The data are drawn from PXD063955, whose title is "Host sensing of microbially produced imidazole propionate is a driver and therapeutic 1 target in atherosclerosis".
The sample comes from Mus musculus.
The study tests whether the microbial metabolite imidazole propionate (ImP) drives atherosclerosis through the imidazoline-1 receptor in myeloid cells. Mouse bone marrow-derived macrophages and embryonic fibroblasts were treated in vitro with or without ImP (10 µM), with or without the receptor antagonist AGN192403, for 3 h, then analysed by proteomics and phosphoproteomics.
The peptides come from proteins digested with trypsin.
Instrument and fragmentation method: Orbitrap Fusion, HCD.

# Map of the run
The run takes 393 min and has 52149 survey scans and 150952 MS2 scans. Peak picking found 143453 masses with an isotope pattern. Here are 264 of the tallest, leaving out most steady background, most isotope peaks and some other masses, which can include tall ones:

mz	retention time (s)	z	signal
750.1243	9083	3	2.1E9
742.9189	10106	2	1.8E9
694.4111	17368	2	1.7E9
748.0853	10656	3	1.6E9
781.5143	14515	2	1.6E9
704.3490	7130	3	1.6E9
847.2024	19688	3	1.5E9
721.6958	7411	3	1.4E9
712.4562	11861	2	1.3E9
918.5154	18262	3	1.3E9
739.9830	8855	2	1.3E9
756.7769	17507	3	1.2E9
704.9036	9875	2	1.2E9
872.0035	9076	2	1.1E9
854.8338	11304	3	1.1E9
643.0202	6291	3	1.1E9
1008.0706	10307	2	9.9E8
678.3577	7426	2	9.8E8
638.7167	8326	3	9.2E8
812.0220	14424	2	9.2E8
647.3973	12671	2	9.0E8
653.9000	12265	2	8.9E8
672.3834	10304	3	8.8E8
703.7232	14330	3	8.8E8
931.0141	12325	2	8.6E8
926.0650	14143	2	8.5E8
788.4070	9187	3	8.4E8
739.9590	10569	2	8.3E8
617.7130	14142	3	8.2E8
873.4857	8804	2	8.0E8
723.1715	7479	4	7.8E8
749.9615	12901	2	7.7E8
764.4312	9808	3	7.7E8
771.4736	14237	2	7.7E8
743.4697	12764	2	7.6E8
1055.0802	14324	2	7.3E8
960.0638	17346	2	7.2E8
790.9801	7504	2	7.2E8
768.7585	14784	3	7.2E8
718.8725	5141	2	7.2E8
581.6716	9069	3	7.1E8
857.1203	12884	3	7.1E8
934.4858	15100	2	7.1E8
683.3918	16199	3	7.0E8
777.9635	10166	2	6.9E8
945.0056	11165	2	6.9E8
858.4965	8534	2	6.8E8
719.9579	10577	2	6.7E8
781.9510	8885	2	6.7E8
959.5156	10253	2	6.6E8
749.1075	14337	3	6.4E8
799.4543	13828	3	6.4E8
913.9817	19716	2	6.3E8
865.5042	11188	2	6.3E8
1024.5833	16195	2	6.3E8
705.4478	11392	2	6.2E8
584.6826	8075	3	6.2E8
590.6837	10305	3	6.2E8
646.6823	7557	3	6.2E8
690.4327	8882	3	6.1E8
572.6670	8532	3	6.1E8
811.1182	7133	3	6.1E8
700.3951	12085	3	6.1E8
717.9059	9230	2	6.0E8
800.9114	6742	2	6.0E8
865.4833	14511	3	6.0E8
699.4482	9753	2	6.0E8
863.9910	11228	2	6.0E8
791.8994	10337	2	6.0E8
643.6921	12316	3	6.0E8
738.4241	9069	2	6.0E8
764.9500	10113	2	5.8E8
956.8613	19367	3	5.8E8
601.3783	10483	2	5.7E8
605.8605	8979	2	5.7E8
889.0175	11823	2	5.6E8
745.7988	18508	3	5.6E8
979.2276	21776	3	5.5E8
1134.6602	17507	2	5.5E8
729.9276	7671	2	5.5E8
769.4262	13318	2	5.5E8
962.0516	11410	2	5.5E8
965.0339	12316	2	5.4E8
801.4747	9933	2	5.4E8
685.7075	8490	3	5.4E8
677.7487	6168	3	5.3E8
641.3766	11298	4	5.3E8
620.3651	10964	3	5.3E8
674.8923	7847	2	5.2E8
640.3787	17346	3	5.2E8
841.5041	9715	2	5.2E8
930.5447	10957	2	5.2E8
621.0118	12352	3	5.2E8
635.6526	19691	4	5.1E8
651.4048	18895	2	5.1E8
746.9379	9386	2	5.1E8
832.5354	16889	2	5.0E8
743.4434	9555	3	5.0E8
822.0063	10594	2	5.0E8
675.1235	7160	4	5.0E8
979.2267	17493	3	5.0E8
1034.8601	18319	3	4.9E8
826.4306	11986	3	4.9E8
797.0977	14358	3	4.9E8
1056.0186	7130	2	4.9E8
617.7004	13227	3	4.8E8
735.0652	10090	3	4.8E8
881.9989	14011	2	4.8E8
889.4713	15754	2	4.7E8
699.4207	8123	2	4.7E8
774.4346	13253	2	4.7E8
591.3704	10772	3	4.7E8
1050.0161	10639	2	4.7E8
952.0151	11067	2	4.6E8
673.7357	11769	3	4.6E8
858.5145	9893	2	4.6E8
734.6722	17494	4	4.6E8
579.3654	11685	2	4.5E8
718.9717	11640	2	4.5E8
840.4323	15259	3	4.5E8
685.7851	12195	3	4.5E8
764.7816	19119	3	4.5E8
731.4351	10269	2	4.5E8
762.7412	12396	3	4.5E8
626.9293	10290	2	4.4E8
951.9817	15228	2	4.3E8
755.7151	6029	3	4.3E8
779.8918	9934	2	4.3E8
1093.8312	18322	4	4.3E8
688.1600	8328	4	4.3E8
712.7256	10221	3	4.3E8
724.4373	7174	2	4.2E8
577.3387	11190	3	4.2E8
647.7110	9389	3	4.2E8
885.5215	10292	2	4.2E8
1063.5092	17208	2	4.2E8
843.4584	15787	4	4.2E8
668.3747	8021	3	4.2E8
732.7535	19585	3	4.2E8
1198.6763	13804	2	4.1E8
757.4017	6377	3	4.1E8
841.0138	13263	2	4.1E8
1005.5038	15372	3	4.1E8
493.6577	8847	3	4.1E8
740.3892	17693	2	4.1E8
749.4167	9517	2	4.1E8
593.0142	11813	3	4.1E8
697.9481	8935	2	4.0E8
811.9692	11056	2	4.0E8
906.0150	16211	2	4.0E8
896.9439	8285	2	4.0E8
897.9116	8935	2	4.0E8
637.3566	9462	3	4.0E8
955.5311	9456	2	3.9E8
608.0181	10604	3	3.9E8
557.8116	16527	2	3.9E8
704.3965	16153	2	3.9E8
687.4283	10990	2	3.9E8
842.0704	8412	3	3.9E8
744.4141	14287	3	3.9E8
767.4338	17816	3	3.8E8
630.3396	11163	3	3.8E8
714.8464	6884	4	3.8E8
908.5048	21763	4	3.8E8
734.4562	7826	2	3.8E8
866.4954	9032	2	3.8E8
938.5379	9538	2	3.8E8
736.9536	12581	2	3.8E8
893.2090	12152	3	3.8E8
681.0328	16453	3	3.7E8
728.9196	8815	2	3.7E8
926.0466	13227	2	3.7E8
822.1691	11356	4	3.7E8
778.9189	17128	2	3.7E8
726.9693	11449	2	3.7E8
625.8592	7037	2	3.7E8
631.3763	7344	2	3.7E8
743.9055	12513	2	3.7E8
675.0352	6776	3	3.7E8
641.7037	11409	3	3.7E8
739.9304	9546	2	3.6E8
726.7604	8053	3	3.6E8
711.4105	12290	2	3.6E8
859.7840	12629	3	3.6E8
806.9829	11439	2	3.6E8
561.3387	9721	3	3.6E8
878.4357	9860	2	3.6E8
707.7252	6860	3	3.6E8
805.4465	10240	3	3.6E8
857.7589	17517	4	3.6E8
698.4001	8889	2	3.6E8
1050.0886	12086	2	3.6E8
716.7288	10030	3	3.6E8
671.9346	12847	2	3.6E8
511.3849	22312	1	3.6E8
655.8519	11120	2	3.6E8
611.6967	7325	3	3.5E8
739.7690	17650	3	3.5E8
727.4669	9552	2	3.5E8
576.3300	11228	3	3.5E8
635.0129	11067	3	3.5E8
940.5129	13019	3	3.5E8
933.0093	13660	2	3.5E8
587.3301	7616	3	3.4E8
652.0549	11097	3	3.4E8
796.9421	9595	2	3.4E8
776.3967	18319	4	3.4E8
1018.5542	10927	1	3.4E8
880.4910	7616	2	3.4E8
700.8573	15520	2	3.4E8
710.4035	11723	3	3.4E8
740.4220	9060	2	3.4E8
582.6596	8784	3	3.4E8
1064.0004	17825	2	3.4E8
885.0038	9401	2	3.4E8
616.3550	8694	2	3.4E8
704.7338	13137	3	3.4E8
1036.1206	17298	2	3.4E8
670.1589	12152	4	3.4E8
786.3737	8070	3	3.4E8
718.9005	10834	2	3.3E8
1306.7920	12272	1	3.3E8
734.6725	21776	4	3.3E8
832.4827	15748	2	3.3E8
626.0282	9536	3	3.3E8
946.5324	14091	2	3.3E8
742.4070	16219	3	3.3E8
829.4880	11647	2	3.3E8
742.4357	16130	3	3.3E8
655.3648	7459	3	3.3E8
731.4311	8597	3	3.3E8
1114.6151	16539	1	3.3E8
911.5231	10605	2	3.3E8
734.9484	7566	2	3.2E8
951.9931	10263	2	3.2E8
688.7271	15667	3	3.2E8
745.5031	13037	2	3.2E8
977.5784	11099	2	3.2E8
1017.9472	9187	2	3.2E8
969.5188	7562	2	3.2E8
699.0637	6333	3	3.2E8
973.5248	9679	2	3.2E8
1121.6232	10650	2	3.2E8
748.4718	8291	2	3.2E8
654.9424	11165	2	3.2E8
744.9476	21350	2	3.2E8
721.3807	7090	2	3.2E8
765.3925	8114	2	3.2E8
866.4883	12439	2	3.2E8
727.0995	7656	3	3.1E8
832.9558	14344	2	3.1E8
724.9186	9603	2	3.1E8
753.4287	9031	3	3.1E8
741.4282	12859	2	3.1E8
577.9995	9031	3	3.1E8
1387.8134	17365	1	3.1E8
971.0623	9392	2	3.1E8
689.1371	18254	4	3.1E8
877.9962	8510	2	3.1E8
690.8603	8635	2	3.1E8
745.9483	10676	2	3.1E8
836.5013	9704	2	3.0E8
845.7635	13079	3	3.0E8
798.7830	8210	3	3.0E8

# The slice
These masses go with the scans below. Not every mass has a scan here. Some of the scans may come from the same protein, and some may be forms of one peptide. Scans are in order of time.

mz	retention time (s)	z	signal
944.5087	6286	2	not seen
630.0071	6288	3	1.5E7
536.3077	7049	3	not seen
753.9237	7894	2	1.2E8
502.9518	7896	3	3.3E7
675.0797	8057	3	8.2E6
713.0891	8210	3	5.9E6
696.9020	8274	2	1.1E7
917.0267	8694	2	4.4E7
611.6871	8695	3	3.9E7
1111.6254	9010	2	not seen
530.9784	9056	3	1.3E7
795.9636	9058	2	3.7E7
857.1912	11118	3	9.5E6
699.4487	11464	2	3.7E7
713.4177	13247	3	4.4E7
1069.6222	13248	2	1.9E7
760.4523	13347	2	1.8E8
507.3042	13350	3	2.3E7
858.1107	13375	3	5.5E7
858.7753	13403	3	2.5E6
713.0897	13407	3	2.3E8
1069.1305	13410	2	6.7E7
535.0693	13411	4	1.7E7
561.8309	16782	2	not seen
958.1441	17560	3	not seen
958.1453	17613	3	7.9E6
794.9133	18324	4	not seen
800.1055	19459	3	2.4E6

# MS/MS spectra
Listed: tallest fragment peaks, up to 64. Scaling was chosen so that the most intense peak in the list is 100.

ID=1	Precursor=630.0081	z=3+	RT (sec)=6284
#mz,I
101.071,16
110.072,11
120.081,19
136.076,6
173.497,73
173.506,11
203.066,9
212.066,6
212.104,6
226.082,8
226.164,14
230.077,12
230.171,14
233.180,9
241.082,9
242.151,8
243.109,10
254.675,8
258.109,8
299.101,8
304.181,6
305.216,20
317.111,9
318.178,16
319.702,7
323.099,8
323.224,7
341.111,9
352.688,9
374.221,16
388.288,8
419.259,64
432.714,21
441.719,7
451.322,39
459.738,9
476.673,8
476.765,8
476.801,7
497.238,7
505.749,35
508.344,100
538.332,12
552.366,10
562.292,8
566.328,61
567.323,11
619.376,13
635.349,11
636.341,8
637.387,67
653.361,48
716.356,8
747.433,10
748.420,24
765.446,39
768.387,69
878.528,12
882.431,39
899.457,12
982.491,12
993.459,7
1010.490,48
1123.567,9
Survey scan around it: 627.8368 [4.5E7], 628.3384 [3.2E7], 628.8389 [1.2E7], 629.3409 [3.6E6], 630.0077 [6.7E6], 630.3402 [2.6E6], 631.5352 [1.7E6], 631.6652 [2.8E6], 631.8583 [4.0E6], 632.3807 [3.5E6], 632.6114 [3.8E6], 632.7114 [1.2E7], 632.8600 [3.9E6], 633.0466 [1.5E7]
Peak identities:
y1	451.322
y1++	226.164
y2	508.344
y2++	254.675
y3	637.387
y4	765.446
y5	878.528
b1	419.259
b2	566.328
b3	653.361
b4	768.387
b5	882.431
b6	1010.490
b7	1123.567
y3-H2O	619.376
y4-H2O	747.433
y4-NH3	748.420
y4-H2O++	374.221
b3-H2O	635.349
b6-NH3	993.459
a2	538.332
a6	982.491
int SD	203.066
int DN	230.077
int QL	242.151
int NQ	243.109
int QE	258.109
int SDN-H2O	299.101
int SDN	317.111
Imm-Q	101.071
Imm-F	120.081
tag ion	305.216
Likeliest peptide: [TMTpro]-NFSDNQLQEGK[TMTpro], confident
Source protein: Transgelin-2 (Tagln2, Q9WVA4)

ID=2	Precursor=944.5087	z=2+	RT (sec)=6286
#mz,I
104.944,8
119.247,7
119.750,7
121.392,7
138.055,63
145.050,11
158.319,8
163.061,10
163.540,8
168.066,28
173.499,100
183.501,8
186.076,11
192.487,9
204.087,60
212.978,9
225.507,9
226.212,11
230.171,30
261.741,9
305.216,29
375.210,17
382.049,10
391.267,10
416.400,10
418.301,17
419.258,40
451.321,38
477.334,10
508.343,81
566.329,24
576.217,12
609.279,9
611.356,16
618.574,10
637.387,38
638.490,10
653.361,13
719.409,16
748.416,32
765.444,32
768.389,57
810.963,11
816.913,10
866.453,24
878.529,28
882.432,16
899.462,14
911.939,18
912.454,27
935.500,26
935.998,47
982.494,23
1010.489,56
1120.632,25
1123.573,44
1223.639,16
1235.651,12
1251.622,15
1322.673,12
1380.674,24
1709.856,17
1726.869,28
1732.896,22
Same neutral mass as scan 1, in a different charge state and at about the same time. Shared peaks include that scan's b5, b6, b7, y1, y2, y3, y4 and y5.
Peak identities:
y1	451.321
y2	508.343
y3	637.387
y4	765.444
y5	878.529
y7	1120.632
y8	1235.651
b1	419.258
b2	566.329
b3	653.361
b4	768.389
b5	882.432
b6	1010.489
b7	1123.573
b8	1251.622
b9	1380.674
y4-NH3	748.416
a1	391.267
a6	982.494
a8	1223.639
p-H2O++	935.500
p-NH3++	935.998
tag ion	305.216
Likeliest peptide: [TMTpro]-NFSDNQLQEGK[TMTpro], confident
Source protein: Transgelin-2 (Tagln2, Q9WVA4)

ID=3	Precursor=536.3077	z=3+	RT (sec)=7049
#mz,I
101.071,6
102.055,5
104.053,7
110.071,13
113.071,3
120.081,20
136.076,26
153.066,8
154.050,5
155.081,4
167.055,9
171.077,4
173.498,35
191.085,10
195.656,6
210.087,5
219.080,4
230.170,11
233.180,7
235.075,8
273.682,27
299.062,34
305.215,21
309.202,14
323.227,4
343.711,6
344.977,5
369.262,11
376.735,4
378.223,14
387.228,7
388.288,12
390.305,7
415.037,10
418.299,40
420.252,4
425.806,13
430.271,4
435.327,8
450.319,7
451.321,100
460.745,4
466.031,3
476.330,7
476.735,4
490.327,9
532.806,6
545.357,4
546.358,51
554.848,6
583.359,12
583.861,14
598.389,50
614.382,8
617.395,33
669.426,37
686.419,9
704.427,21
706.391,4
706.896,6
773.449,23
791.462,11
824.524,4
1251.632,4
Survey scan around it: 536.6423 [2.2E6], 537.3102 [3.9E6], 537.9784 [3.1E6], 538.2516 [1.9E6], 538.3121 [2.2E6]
Peak identities:
y1	451.321
y2	598.389
y3	669.426
b1	418.299
b2	546.358
b3	617.395
b4	704.427
b5	791.462
b4-H2O	686.419
b5-H2O	773.449
a1	390.305
int M[Oxidation]A-CO	191.085
int M[Oxidation]A	219.080
int SM[Oxidation]	235.075
Imm-Q	101.071
Imm-M	104.053
Imm-F	120.081
tag ion	305.215
Likeliest peptide: [TMTpro]-IQASSM[Oxidation]AFK[TMTpro], confident
Source protein: Transgelin-2 (Tagln2, Q9WVA4)

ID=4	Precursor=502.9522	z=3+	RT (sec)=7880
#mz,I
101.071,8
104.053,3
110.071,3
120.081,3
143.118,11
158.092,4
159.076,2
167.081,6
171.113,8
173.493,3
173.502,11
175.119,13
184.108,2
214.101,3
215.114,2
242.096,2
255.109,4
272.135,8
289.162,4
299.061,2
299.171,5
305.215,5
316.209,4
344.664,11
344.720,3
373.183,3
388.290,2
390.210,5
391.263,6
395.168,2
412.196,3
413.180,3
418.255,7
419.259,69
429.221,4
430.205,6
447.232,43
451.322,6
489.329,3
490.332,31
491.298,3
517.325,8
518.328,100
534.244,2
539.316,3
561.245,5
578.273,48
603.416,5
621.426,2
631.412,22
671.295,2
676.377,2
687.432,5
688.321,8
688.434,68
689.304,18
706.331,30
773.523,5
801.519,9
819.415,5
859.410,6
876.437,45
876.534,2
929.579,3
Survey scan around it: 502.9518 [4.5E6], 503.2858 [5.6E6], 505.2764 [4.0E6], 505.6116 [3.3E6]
Peak identities:
y1	175.119
y2	289.162
y3	390.210
y4	447.232
y5	578.273
y6	706.331
y7	819.415
y8	876.437
b1	419.259
b2	518.328
b3	631.412
b4	688.434
b5	801.519
b6	929.579
y1-NH3	158.092
y2-NH3	272.135
y3-NH3	373.183
y4-H2O	429.221
y4-NH3	430.205
y4-H2O++	215.114
y5-NH3	561.245
y6-H2O	688.321
y6-NH3	689.304
y6-H2O++	344.664
y8-NH3	859.410
a1	391.263
a2	490.332
a3	603.416
a5	773.523
int IG-CO	143.118
int GT	159.076
int IG	171.113
int GLQ	299.171
Imm-Q	101.071
Imm-M	104.053
tag ion	305.215
Likeliest peptide: [TMTpro]-NVIGLQMGTNR, confident
Source protein: Transgelin-2 (Tagln2, Q9WVA4)

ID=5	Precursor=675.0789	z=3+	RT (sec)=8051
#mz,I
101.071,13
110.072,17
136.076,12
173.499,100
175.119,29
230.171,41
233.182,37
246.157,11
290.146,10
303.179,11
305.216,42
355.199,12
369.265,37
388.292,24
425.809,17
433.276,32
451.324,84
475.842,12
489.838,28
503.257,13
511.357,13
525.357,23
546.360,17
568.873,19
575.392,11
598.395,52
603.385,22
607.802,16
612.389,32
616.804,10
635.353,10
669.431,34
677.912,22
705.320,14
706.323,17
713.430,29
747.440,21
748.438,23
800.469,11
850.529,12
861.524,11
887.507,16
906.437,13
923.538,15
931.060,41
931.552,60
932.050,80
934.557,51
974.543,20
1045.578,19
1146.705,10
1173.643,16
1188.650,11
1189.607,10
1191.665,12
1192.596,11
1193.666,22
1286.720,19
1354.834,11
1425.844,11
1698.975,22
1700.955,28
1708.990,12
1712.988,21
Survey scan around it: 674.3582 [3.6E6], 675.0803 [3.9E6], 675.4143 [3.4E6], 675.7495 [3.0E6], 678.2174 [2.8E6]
Against scan 3, the neutral mass is about 416.31 Da heavier. Shared peaks include scan 3's y1, y2 and y3.
Peak identities:
y1	451.324
y2	598.395
y3	669.431
y4	800.469
y5	887.507
y6	974.543
y7	1045.578
y8	1173.643
y9	1286.720
b1++	369.265
b2++	425.809
b3++	489.838
b4++	525.357
b5++	568.873
b6++	612.389
b7++	677.912
b8	1425.844
b8++	713.430
y9-NH3++	635.353
b6-H2O++	603.385
Imm-Q	101.071
tag ion	305.216
Likeliest peptide: [TMTpro]-K[TMTpro]IQASSMAFK[TMTpro], confident
Source protein: Transgelin-2 (Tagln2, Q9WVA4)

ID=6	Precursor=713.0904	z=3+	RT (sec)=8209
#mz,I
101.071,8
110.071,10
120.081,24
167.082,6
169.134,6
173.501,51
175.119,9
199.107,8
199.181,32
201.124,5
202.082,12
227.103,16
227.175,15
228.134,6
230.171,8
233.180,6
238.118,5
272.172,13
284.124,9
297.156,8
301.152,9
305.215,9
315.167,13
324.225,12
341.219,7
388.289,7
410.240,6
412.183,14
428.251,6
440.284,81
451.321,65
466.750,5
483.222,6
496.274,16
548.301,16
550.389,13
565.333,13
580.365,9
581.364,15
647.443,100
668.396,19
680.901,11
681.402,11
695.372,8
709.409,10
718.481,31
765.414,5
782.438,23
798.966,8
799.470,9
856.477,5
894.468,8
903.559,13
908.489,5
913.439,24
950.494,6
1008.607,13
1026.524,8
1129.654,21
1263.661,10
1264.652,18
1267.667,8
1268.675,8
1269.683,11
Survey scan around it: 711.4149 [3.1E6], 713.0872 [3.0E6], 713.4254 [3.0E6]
Peak identities:
y1	451.321
y2	550.389
y3	647.443
y3++	324.225
y4	718.481
y6	903.559
y8	1129.654
y8++	565.333
b6	1008.607
int PEG	284.124
int QAP	297.156
int INS	315.167
int PEGQ	412.183
int INSL	428.251
int PEGQA	483.222
Imm-Q	101.071
tag ion	305.215
Likeliest peptide: [TMTpro]-LINSLYPEGQAPVK[TMTpro], probable
Source protein: Transgelin-2 (Tagln2, Q9WVA4)

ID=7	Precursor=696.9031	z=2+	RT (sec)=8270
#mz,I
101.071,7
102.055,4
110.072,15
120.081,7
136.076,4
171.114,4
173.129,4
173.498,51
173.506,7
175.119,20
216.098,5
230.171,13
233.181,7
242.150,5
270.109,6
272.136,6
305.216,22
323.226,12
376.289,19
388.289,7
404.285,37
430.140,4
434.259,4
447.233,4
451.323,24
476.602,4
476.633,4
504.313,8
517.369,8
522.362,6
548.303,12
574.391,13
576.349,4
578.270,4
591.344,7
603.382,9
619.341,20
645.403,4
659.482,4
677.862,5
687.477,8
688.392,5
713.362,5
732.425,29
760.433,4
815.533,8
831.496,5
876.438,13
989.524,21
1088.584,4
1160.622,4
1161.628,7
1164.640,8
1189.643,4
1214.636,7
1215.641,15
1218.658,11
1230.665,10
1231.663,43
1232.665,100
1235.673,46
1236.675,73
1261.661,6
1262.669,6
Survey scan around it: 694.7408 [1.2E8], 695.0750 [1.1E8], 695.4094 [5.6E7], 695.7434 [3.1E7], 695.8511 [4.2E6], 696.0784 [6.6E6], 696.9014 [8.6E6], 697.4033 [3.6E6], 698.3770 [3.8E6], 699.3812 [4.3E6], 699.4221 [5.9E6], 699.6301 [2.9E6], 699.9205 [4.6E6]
Against scan 4, this peptide measures about 114.04 Da lighter. Recurring here: that scan's y1, y4, y5 and y8. Moved by the same mass: that scan's b2 to 404.285 (b1 here), b3 to 517.369 (b2 here), b4 to 574.391 (b3 here), b5 to 687.477 (b4 here), b6 to 815.533 (b5 here).
Peak identities:
y1	175.119
y4	447.233
y5	578.270
y8	876.438
y9	989.524
b1	404.285
b2	517.369
b3	574.391
b4	687.477
b5	815.533
y2-NH3	272.136
a1	376.289
a4	659.482
p-NH3++	688.392
Imm-Q	101.071
tag ion	305.216
Likeliest peptide: [TMTpro]-VIGLQMGTNR, confident
Source protein: Transgelin-2 (Tagln2, Q9WVA4)

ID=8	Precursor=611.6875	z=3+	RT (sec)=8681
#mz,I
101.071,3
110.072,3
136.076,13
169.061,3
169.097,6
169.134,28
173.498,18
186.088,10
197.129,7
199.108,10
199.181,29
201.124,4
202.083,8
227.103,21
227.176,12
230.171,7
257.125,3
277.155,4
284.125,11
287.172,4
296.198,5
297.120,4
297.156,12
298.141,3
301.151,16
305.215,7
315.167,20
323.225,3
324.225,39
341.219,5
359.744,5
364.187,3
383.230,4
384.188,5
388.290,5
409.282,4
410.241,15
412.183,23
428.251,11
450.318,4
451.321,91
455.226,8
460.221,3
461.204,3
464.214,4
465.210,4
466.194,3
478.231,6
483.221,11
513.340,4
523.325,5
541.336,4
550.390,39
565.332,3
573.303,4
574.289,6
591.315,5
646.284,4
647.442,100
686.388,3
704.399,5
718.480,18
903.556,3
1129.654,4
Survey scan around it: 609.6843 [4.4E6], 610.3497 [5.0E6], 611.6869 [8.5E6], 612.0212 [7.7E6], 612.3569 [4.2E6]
Relative to scan 6, the neutral mass is about 304.21 Da lighter. Shared peaks include that scan's y1, y2, y3, y3++, y4, y6, y8 and y8++. Moved by the same mass: scan 6's b6 to 704.399.
Peak identities:
y1	451.321
y2	550.390
y3	647.442
y3++	324.225
y4	718.480
y4++	359.744
y6	903.556
y8	1129.654
y8++	565.332
b2	227.176
b3	341.219
b4	428.251
b5	541.336
b6	704.399
b4-H2O	410.241
b5-H2O	523.325
b6-H2O	686.388
a2	199.181
a5	513.340
int AP	169.097
int PV-CO	169.134
int GQ	186.088
int PV	197.129
int PE-CO	199.108
int SL	201.124
int NS	202.083
int PE	227.103
int GQA	257.125
int LY	277.155
int PEG	284.125
int QAP	297.156
int INS	315.167
int SLY	364.187
int PEGQ	412.183
int NSLY	478.231
int PEGQA	483.221
Imm-Q	101.071
Imm-Y	136.076
tag ion	305.215
Likeliest peptide: LINSLYPEGQAPVK[TMTpro], confident
Source protein: Transgelin-2 (Tagln2, Q9WVA4)

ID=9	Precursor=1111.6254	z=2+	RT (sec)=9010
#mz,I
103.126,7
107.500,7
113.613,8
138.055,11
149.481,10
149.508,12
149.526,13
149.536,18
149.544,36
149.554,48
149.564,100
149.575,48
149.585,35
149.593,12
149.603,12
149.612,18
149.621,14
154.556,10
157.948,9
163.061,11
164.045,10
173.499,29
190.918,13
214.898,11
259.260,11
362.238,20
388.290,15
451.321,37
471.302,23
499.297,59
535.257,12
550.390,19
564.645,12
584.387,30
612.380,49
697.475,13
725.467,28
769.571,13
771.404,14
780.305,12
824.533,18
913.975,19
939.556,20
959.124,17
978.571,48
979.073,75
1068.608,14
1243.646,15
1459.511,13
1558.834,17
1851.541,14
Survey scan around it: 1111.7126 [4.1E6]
Peak identities:
y1	451.321
y2	550.390
b1	362.238
b2	499.297
b3	612.380
b4	725.467
b5	824.533
b6	939.556
b7	1068.608
b11	1558.834
b11-NH3++	771.404
a2	471.302
a3	584.387
a4	697.475
Likeliest peptide: [TMTpro]-GHILVDEFQNTNVK[TMTpro], confident
Source protein: Glutathione reductase, mitochondrial (Gsr, P47791)

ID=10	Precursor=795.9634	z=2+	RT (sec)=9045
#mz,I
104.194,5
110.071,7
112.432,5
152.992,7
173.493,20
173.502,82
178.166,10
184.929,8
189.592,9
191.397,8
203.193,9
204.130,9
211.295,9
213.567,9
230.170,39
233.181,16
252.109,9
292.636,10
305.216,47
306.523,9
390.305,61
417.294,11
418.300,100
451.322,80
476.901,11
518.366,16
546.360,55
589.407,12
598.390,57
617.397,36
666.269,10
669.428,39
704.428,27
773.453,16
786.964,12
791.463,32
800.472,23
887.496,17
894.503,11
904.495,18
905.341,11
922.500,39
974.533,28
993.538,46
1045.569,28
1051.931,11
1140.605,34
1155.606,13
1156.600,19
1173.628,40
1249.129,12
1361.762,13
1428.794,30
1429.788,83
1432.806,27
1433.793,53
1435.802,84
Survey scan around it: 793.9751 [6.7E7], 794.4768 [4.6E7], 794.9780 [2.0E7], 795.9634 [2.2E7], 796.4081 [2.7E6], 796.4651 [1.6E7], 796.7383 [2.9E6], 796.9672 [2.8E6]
Relative to scan 3, this peptide measures about 15.99 Da lighter. The peaks in common include that scan's b1, b2, b3, b4, b5, y1, y2 and y3.
Peak identities:
y1	451.322
y2	598.390
y3	669.428
y4	800.472
y5	887.496
y6	974.533
y7	1045.569
y8	1173.628
b1	418.300
b2	546.360
b3	617.397
b4	704.428
b5	791.463
b6	922.500
b7	993.538
b8	1140.605
y8-NH3	1156.600
b5-H2O	773.453
b6-H2O	904.495
a1	390.305
a2	518.366
a3	589.407
a6	894.503
p-H2O++	786.964
tag ion	305.216
Likeliest peptide: [TMTpro]-IQASSMAFK[TMTpro], confident
Source protein: Transgelin-2 (Tagln2, Q9WVA4)

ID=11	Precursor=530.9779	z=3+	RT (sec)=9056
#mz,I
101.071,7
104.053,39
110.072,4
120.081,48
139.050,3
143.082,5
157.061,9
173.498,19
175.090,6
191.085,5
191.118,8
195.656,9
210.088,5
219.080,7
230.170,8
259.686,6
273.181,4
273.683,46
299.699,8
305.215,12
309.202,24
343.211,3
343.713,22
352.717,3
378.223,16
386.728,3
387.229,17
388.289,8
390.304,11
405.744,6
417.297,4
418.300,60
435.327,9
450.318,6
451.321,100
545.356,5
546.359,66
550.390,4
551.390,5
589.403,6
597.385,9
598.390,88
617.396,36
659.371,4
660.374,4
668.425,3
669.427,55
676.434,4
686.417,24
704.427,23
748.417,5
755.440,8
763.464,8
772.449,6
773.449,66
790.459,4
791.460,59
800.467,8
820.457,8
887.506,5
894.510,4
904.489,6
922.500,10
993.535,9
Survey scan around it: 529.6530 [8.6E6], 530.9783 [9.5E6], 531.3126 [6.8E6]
The same neutral mass as scan 10, at another charge and at about the same time. Recurring here: that scan's b5, b6, b7, y1, y2, y3, y4 and y5.
Peak identities:
y1	451.321
y2	598.390
y2++	299.699
y3	669.427
y4	800.467
y5	887.506
b1	418.300
b2	546.359
b3	617.396
b4	704.427
b5	791.460
b6	922.500
b7	993.535
b4-H2O	686.417
b5-H2O	773.449
b6-H2O	904.489
a1	390.304
a3	589.403
a4	676.434
a5	763.464
a6	894.510
int SM-CO	191.085
int SM	219.080
Imm-Q	101.071
Imm-M	104.053
Imm-F	120.081
tag ion	305.215
Likeliest peptide: [TMTpro]-IQASSMAFK[TMTpro], confident
Source protein: Transgelin-2 (Tagln2, Q9WVA4)

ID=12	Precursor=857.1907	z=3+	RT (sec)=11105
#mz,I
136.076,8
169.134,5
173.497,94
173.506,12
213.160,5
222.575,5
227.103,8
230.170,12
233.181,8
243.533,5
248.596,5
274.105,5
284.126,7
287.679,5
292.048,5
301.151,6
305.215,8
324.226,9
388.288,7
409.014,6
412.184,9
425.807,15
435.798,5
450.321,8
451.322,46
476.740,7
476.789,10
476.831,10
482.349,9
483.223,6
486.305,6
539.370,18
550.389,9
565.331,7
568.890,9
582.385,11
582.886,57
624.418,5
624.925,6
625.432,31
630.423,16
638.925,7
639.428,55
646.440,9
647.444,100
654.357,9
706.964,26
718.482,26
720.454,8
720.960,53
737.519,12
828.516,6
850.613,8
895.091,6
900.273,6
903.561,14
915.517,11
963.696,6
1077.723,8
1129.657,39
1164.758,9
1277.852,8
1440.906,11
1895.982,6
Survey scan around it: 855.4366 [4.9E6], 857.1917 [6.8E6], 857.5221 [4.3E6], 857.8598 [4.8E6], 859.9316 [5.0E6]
Against scan 6, the neutral mass is about 432.30 Da heavier. Shared peaks include scan 6's y1, y2, y3, y3++, y4, y6, y8 and y8++. Moved by the same mass: scan 6's b6 to 1440.906 (b7 here).
Peak identities:
y1	451.322
y2	550.389
y3	647.444
y3++	324.226
y4	718.482
y6	903.561
y8	1129.657
y8++	565.331
b1	737.519
b2++	425.807
b3	963.696
b3++	482.349
b4	1077.723
b4++	539.370
b5	1164.758
b5++	582.886
b6	1277.852
b6++	639.428
b7	1440.906
b7++	720.960
y3-NH3	630.423
int PE	227.103
int PEG	284.126
int PEGQ	412.184
int PEGQA	483.223
Imm-Y	136.076
tag ion	305.215
Likeliest peptide: [TMTpro]-K[TMTpro]LINSLYPEGQAPVK[TMTpro], confident
Source protein: Transgelin-2 (Tagln2, Q9WVA4)

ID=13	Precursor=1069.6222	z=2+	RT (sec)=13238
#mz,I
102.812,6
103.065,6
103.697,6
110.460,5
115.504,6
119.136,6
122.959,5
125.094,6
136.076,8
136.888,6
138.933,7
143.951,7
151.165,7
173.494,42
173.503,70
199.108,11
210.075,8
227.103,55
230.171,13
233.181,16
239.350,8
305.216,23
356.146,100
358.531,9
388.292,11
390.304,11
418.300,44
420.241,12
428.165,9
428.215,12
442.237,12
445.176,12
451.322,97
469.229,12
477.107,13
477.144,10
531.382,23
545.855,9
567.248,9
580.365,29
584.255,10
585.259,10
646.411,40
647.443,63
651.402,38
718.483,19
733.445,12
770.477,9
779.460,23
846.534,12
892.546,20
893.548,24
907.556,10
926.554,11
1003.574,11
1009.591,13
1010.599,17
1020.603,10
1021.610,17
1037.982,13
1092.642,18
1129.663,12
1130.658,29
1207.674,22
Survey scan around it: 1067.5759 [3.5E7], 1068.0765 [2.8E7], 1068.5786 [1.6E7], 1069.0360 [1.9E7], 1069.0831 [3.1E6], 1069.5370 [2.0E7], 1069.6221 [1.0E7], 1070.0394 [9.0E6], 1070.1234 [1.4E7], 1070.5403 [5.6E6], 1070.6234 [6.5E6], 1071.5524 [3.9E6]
Against scan 6, the neutral mass is about 0.98 Da heavier. Recurring here: that scan's y1, y3, y4 and y8. Shifted by that mass: scan 6's b6 to 1009.591.
Peak identities:
y1	451.322
y3	647.443
y4	718.483
y8	1129.663
b1	418.300
b2	531.382
b3	646.411
b4	733.445
b5	846.534
b6	1009.591
a1	390.304
Imm-Y	136.076
tag ion	305.216
Likeliest peptide: [TMTpro]-LIN[Deamidated]SLYPEGQAPVK[TMTpro], confident
Source protein: Transgelin-2 (Tagln2, Q9WVA4)

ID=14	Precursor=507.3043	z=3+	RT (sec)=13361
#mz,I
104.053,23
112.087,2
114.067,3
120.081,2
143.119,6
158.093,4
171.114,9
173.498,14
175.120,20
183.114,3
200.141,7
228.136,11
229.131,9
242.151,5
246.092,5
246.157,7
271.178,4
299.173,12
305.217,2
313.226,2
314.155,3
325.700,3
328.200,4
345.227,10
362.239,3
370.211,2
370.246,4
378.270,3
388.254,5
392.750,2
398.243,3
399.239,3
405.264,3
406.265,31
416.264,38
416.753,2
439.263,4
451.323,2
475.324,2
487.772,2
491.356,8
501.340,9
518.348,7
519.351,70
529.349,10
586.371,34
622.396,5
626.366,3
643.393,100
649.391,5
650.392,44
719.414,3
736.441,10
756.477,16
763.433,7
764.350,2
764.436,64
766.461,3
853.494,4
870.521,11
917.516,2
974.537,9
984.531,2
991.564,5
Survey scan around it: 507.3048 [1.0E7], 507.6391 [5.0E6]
Peak identities:
y1	175.120
y2	246.157
y3	345.227
y4	416.264
y5	529.349
y6	586.371
y7	643.393
y8	756.477
y9	870.521
b1	406.265
b2	519.351
b3	650.392
b4	764.436
b7	991.564
y1-NH3	158.093
y2-NH3	229.131
y3-NH3	328.200
y4-NH3	399.239
y7-NH3	626.366
y9-NH3	853.494
y10-NH3	984.531
b2-H2O	501.340
b6-NH3	917.516
b7-NH3	974.537
a1	378.270
a2	491.356
a3	622.396
a4	736.441
int LG-CO	143.119
int LG	171.114
int NL-CO	200.141
int NL	228.136
int GLA	242.151
int MN	246.092
int GGLA	299.173
Imm-M	104.053
Imm-R-NH3	112.087
tag ion	305.217
Likeliest peptide: [TMTpro]-TLMNLGGLAVAR, confident
Source protein: Transgelin-2 (Tagln2, Q9WVA4)

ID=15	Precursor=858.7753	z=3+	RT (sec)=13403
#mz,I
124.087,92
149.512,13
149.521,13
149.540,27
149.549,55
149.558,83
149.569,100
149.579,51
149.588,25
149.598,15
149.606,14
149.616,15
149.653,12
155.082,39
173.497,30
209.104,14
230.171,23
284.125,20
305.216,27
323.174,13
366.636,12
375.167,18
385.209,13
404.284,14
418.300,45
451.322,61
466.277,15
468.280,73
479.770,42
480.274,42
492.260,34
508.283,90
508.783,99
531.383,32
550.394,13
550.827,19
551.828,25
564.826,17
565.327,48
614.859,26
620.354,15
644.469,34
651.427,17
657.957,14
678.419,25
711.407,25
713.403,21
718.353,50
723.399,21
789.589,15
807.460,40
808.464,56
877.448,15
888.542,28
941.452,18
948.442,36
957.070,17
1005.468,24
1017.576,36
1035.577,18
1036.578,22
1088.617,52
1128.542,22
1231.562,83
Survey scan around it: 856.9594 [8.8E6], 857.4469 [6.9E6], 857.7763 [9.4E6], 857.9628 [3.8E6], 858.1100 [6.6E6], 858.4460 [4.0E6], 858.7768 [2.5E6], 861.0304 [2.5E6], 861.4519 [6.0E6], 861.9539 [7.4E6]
Peak identities:
y4	492.260
y6	718.353
y8	948.442
y11	1231.562
b1	418.300
b2	531.383
b3	644.469
b5	888.542
b6	1017.576
b7	1088.617
int PGE	284.125
tag ion	305.216
Likeliest peptide: [TMTpro]-ILLEDEAPGVPGETEPEPGYR picked at isotope +2, confident
Source protein: Chromodomain helicase DNA binding protein 3 (Chd3, B1AR17)

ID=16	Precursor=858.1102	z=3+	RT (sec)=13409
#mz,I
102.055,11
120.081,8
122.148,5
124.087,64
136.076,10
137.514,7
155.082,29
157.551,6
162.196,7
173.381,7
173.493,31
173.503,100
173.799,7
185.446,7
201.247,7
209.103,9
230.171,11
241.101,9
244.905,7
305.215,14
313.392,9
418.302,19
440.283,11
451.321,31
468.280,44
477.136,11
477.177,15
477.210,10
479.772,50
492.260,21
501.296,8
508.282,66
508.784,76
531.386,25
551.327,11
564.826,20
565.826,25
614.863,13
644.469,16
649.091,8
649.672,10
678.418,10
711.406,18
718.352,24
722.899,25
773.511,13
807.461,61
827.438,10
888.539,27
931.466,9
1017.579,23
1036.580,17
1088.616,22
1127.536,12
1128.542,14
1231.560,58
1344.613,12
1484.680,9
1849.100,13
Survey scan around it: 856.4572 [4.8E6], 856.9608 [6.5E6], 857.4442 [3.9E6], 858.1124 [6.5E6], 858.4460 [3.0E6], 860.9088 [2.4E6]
Peak identities:
y4	492.260
y6	718.352
y11	1231.560
b1	418.302
b2	531.386
b3	644.469
b4	773.511
b5	888.539
b6	1017.579
b7	1088.616
Imm-E	102.055
Imm-Y	136.076
tag ion	305.215
Likeliest peptide: [TMTpro]-ILLEDEAPGVPGETEPEPGYR, confident
Source protein: Chromodomain helicase DNA binding protein 3 (Chd3, B1AR17)

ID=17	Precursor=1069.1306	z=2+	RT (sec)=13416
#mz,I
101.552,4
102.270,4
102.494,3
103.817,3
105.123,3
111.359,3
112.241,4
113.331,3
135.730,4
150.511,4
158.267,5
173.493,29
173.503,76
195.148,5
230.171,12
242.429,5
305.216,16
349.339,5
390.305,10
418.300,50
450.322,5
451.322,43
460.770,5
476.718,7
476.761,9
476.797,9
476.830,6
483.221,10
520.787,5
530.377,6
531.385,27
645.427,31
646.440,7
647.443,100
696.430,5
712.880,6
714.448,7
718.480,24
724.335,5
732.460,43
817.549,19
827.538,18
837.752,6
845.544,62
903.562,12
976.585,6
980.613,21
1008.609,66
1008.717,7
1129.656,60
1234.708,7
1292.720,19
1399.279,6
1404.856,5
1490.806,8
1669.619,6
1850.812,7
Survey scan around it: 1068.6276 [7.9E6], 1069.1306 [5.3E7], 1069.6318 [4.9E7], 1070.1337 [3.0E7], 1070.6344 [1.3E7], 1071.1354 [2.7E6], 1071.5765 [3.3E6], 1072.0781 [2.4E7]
Same neutral mass as scan 6, in a different charge state, but 87 min later. Recurring here: scan 6's b6, y1, y3, y4, y6 and y8.
Peak identities:
y1	451.322
y3	647.443
y4	718.480
y6	903.562
y8	1129.656
y9	1292.720
b1	418.300
b2	531.385
b3	645.427
b4	732.460
b5	845.544
b6	1008.609
b8	1234.708
b4-H2O	714.448
b5-H2O	827.538
a1	390.305
a5	817.549
a6	980.613
int PEGQA	483.221
tag ion	305.216
Likeliest peptide: [TMTpro]-LINSLYPEGQAPVK[TMTpro], confident
Source protein: Transgelin-2 (Tagln2, Q9WVA4)

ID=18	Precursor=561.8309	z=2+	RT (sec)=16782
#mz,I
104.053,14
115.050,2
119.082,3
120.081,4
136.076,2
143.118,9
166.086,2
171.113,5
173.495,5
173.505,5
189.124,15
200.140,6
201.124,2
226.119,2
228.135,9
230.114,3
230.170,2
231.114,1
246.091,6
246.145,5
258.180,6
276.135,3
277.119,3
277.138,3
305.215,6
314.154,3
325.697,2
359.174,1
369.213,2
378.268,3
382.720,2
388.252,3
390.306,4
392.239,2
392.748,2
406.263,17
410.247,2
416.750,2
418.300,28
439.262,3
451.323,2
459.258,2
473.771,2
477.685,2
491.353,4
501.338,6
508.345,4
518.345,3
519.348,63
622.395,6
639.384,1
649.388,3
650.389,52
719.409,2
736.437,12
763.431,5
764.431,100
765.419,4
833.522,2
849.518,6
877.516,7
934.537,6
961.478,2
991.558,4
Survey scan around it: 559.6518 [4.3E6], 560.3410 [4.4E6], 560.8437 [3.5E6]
Relative to scan 14, this peptide measures about 397.24 Da lighter. Recurring here: scan 14's b1, b2, b3, b4 and b7. Shifted by that mass: that scan's y6 to 189.124 (y2 here), y7 to 246.145 (y3 here).
Peak identities:
y2	189.124
y3	246.145
b1	406.263
b2	519.348
b3	650.389
b4	764.431
b5	877.516
b6	934.537
b7	991.558
y2-H2O	171.113
y3-H2O	228.135
b2-H2O	501.338
a1	378.268
a2	491.353
a3	622.395
a4	736.437
a5	849.518
int GG	115.050
int MN	246.091
int LMN	359.174
Imm-M	104.053
tag ion	305.215
Likeliest peptide: [TMTpro]-TLMNLGGL, confident
Source protein: Transgelin-2 (Tagln2, Q9WVA4)

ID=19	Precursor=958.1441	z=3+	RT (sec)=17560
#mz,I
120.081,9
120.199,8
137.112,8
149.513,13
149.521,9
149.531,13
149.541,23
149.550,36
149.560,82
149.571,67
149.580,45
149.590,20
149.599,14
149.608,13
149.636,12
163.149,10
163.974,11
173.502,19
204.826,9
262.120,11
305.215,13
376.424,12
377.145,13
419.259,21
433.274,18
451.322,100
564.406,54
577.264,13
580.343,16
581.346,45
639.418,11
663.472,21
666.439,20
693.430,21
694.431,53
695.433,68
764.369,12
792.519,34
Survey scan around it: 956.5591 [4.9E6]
Peak identities:
y1	451.322
y2	564.406
y3	663.472
y4	792.519
b2	262.120
b3	377.145
b5	577.264
Imm-F	120.081
tag ion	305.215
Likeliest peptide: NFDSLISSNC[Carbamidomethyl]TEELENAGVEVLK[TMTpro], probable
Source protein: Glutathione reductase, mitochondrial (Gsr, P47791)

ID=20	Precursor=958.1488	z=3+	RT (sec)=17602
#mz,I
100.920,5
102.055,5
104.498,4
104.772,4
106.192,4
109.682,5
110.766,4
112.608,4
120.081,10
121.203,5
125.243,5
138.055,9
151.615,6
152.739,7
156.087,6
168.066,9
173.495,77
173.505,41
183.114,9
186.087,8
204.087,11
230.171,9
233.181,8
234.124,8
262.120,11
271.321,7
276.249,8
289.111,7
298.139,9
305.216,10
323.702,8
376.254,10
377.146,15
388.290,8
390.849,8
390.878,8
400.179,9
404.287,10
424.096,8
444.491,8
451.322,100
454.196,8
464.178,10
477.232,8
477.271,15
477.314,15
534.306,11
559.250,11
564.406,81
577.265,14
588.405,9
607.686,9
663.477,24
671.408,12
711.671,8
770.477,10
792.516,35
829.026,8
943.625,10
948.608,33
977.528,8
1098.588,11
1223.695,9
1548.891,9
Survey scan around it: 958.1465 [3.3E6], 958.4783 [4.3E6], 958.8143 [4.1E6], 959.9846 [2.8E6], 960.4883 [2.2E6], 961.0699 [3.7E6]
Same precursor as scan 19. Recurring here: that scan's b2, b3, b5, y1, y2, y3 and y4.
Peak identities:
y1	451.322
y2	564.406
y3	663.477
y4	792.516
y6	948.608
b2	262.120
b3	377.146
b4	464.178
b5	577.265
b5-H2O	559.250
a2	234.124
int NA	186.087
Imm-E	102.055
Imm-F	120.081
tag ion	305.216
Likeliest peptide: NFDSLISSNC[Carbamidomethyl]TEELENAGVEVLK[TMTpro], probable
Source protein: Glutathione reductase, mitochondrial (Gsr, P47791)

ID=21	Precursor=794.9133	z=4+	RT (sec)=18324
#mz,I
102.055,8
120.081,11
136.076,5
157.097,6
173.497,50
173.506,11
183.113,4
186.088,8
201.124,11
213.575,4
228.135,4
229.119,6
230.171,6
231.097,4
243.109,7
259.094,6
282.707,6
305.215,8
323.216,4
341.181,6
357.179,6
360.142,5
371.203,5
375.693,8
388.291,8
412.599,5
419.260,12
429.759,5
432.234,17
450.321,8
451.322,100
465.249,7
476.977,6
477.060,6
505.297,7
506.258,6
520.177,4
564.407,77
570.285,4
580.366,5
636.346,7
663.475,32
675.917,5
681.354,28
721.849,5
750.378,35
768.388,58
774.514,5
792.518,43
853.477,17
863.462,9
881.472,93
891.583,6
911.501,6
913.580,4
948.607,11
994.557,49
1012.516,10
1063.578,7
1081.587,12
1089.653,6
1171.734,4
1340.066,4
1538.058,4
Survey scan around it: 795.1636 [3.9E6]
Compared with scan 20, the neutral mass is about 304.20 Da heavier. Shared peaks include that scan's y1, y2, y3, y4 and y6. Shifted by that mass: scan 20's b3 to 681.354, b4 to 768.388, b5 to 881.472.
Peak identities:
y1	451.322
y2	564.407
y2++	282.707
y3	663.475
y4	792.518
y5	891.583
y6	948.607
b1	419.260
b3	681.354
b4	768.388
b5	881.472
b6	994.557
b7	1081.587
y4-H2O	774.514
b4-H2O	750.378
b5-H2O	863.462
b7-H2O	1063.578
a5	853.477
int GV	157.097
int SL-H2O	183.113
int NA	186.088
int SL	201.124
int AGV	228.135
int VE	229.119
int TE	231.097
int NAG	243.109
int EE	259.094
int LEN	357.179
int TEE	360.142
Imm-E	102.055
Imm-F	120.081
tag ion	305.215
Likeliest peptide: [TMTpro]-NFDSLISSNC[Carbamidomethyl]TEELENAGVEVLK[TMTpro], confident
Source protein: Glutathione reductase, mitochondrial (Gsr, P47791)

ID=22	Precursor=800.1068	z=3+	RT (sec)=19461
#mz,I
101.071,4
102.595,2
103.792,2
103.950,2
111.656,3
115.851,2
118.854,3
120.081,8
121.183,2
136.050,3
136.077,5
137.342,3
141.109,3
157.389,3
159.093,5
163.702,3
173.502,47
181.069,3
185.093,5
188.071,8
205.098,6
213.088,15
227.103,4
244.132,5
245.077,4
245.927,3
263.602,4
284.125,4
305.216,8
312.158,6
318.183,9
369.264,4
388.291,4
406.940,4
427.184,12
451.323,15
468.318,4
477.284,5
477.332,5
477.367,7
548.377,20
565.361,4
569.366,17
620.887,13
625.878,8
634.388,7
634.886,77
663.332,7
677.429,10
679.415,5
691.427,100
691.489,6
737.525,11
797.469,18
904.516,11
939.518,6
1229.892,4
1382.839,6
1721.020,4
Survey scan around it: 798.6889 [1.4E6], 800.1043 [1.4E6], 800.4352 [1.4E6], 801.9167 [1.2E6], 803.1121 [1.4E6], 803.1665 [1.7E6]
Peak identities:
y1	205.098
y2	318.183
b1	737.525
b1++	369.264
b3++	468.318
b5++	569.366
b6++	634.886
b7++	691.427
b9++	797.469
b11++	904.516
b6-H2O++	625.878
int PD-CO	185.093
int PD	213.088
int PDV	312.158
int PDVD	427.184
Imm-W	159.093
tag ion	305.216
Likeliest peptide: [TMTpro]-K[TMTpro]PTTTMIPDVDC[Carbamidomethyl]LLW, confident
Source protein: Glutathione reductase, mitochondrial (Gsr, P47791)

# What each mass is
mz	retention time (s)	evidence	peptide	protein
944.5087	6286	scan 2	[TMTpro]-NFSDNQLQEGK[TMTpro]	Tagln2
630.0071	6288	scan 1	[TMTpro]-NFSDNQLQEGK[TMTpro]	Tagln2
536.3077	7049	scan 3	[TMTpro]-IQASSM[Oxidation]AFK[TMTpro]	Tagln2
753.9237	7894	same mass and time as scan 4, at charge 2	[TMTpro]-NVIGLQMGTNR	Tagln2
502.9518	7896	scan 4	[TMTpro]-NVIGLQMGTNR	Tagln2
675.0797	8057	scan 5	[TMTpro]-K[TMTpro]IQASSMAFK[TMTpro]	Tagln2
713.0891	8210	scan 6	[TMTpro]-LINSLYPEGQAPVK[TMTpro]	Tagln2
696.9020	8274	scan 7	[TMTpro]-VIGLQMGTNR	Tagln2
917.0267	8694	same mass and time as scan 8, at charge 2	LINSLYPEGQAPVK[TMTpro]	Tagln2
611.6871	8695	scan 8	LINSLYPEGQAPVK[TMTpro]	Tagln2
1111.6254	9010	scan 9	[TMTpro]-GHILVDEFQNTNVK[TMTpro]	Gsr
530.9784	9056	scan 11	[TMTpro]-IQASSMAFK[TMTpro]	Tagln2
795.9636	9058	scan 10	[TMTpro]-IQASSMAFK[TMTpro]	Tagln2
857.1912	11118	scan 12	[TMTpro]-K[TMTpro]LINSLYPEGQAPVK[TMTpro]	Tagln2
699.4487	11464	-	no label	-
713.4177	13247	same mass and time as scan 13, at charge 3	[TMTpro]-LIN[Deamidated]SLYPEGQAPVK[TMTpro]	Tagln2
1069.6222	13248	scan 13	[TMTpro]-LIN[Deamidated]SLYPEGQAPVK[TMTpro]	Tagln2
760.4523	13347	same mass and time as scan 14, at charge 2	[TMTpro]-TLMNLGGLAVAR	Tagln2
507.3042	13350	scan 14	[TMTpro]-TLMNLGGLAVAR	Tagln2
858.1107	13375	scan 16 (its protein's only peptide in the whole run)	[TMTpro]-ILLEDEAPGVPGETEPEPGYR	Chd3 (rests on one peptide)
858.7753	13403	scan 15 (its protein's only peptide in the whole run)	[TMTpro]-ILLEDEAPGVPGETEPEPGYR picked at isotope +2	Chd3 (rests on one peptide)
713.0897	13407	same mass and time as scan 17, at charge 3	[TMTpro]-LINSLYPEGQAPVK[TMTpro]	Tagln2
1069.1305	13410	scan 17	[TMTpro]-LINSLYPEGQAPVK[TMTpro]	Tagln2
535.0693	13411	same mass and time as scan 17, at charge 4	[TMTpro]-LINSLYPEGQAPVK[TMTpro]	Tagln2
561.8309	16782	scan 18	[TMTpro]-TLMNLGGL	Tagln2
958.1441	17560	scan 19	NFDSLISSNC[Carbamidomethyl]TEELENAGVEVLK[TMTpro]	Gsr
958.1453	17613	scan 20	NFDSLISSNC[Carbamidomethyl]TEELENAGVEVLK[TMTpro]	Gsr
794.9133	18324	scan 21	[TMTpro]-NFDSLISSNC[Carbamidomethyl]TEELENAGVEVLK[TMTpro]	Gsr
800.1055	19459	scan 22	[TMTpro]-K[TMTpro]PTTTMIPDVDC[Carbamidomethyl]LLW	Gsr

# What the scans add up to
- Scans 1, 2, 3, 4, 5, 6, 7, 8, 10, 11, 12, 13, 14, 17 and 18: 9 peptides of Transgelin-2 (Tagln2, Q9WVA4). These scans cover residues 64-88, 128-139 and 161-182 of its 199 residues.
- Scans 9, 19, 20, 21 and 22: 3 peptides of Glutathione reductase, mitochondrial (Gsr, P47791). These scans cover residues 247-269, 295-309 and 333-346 of its 500 residues.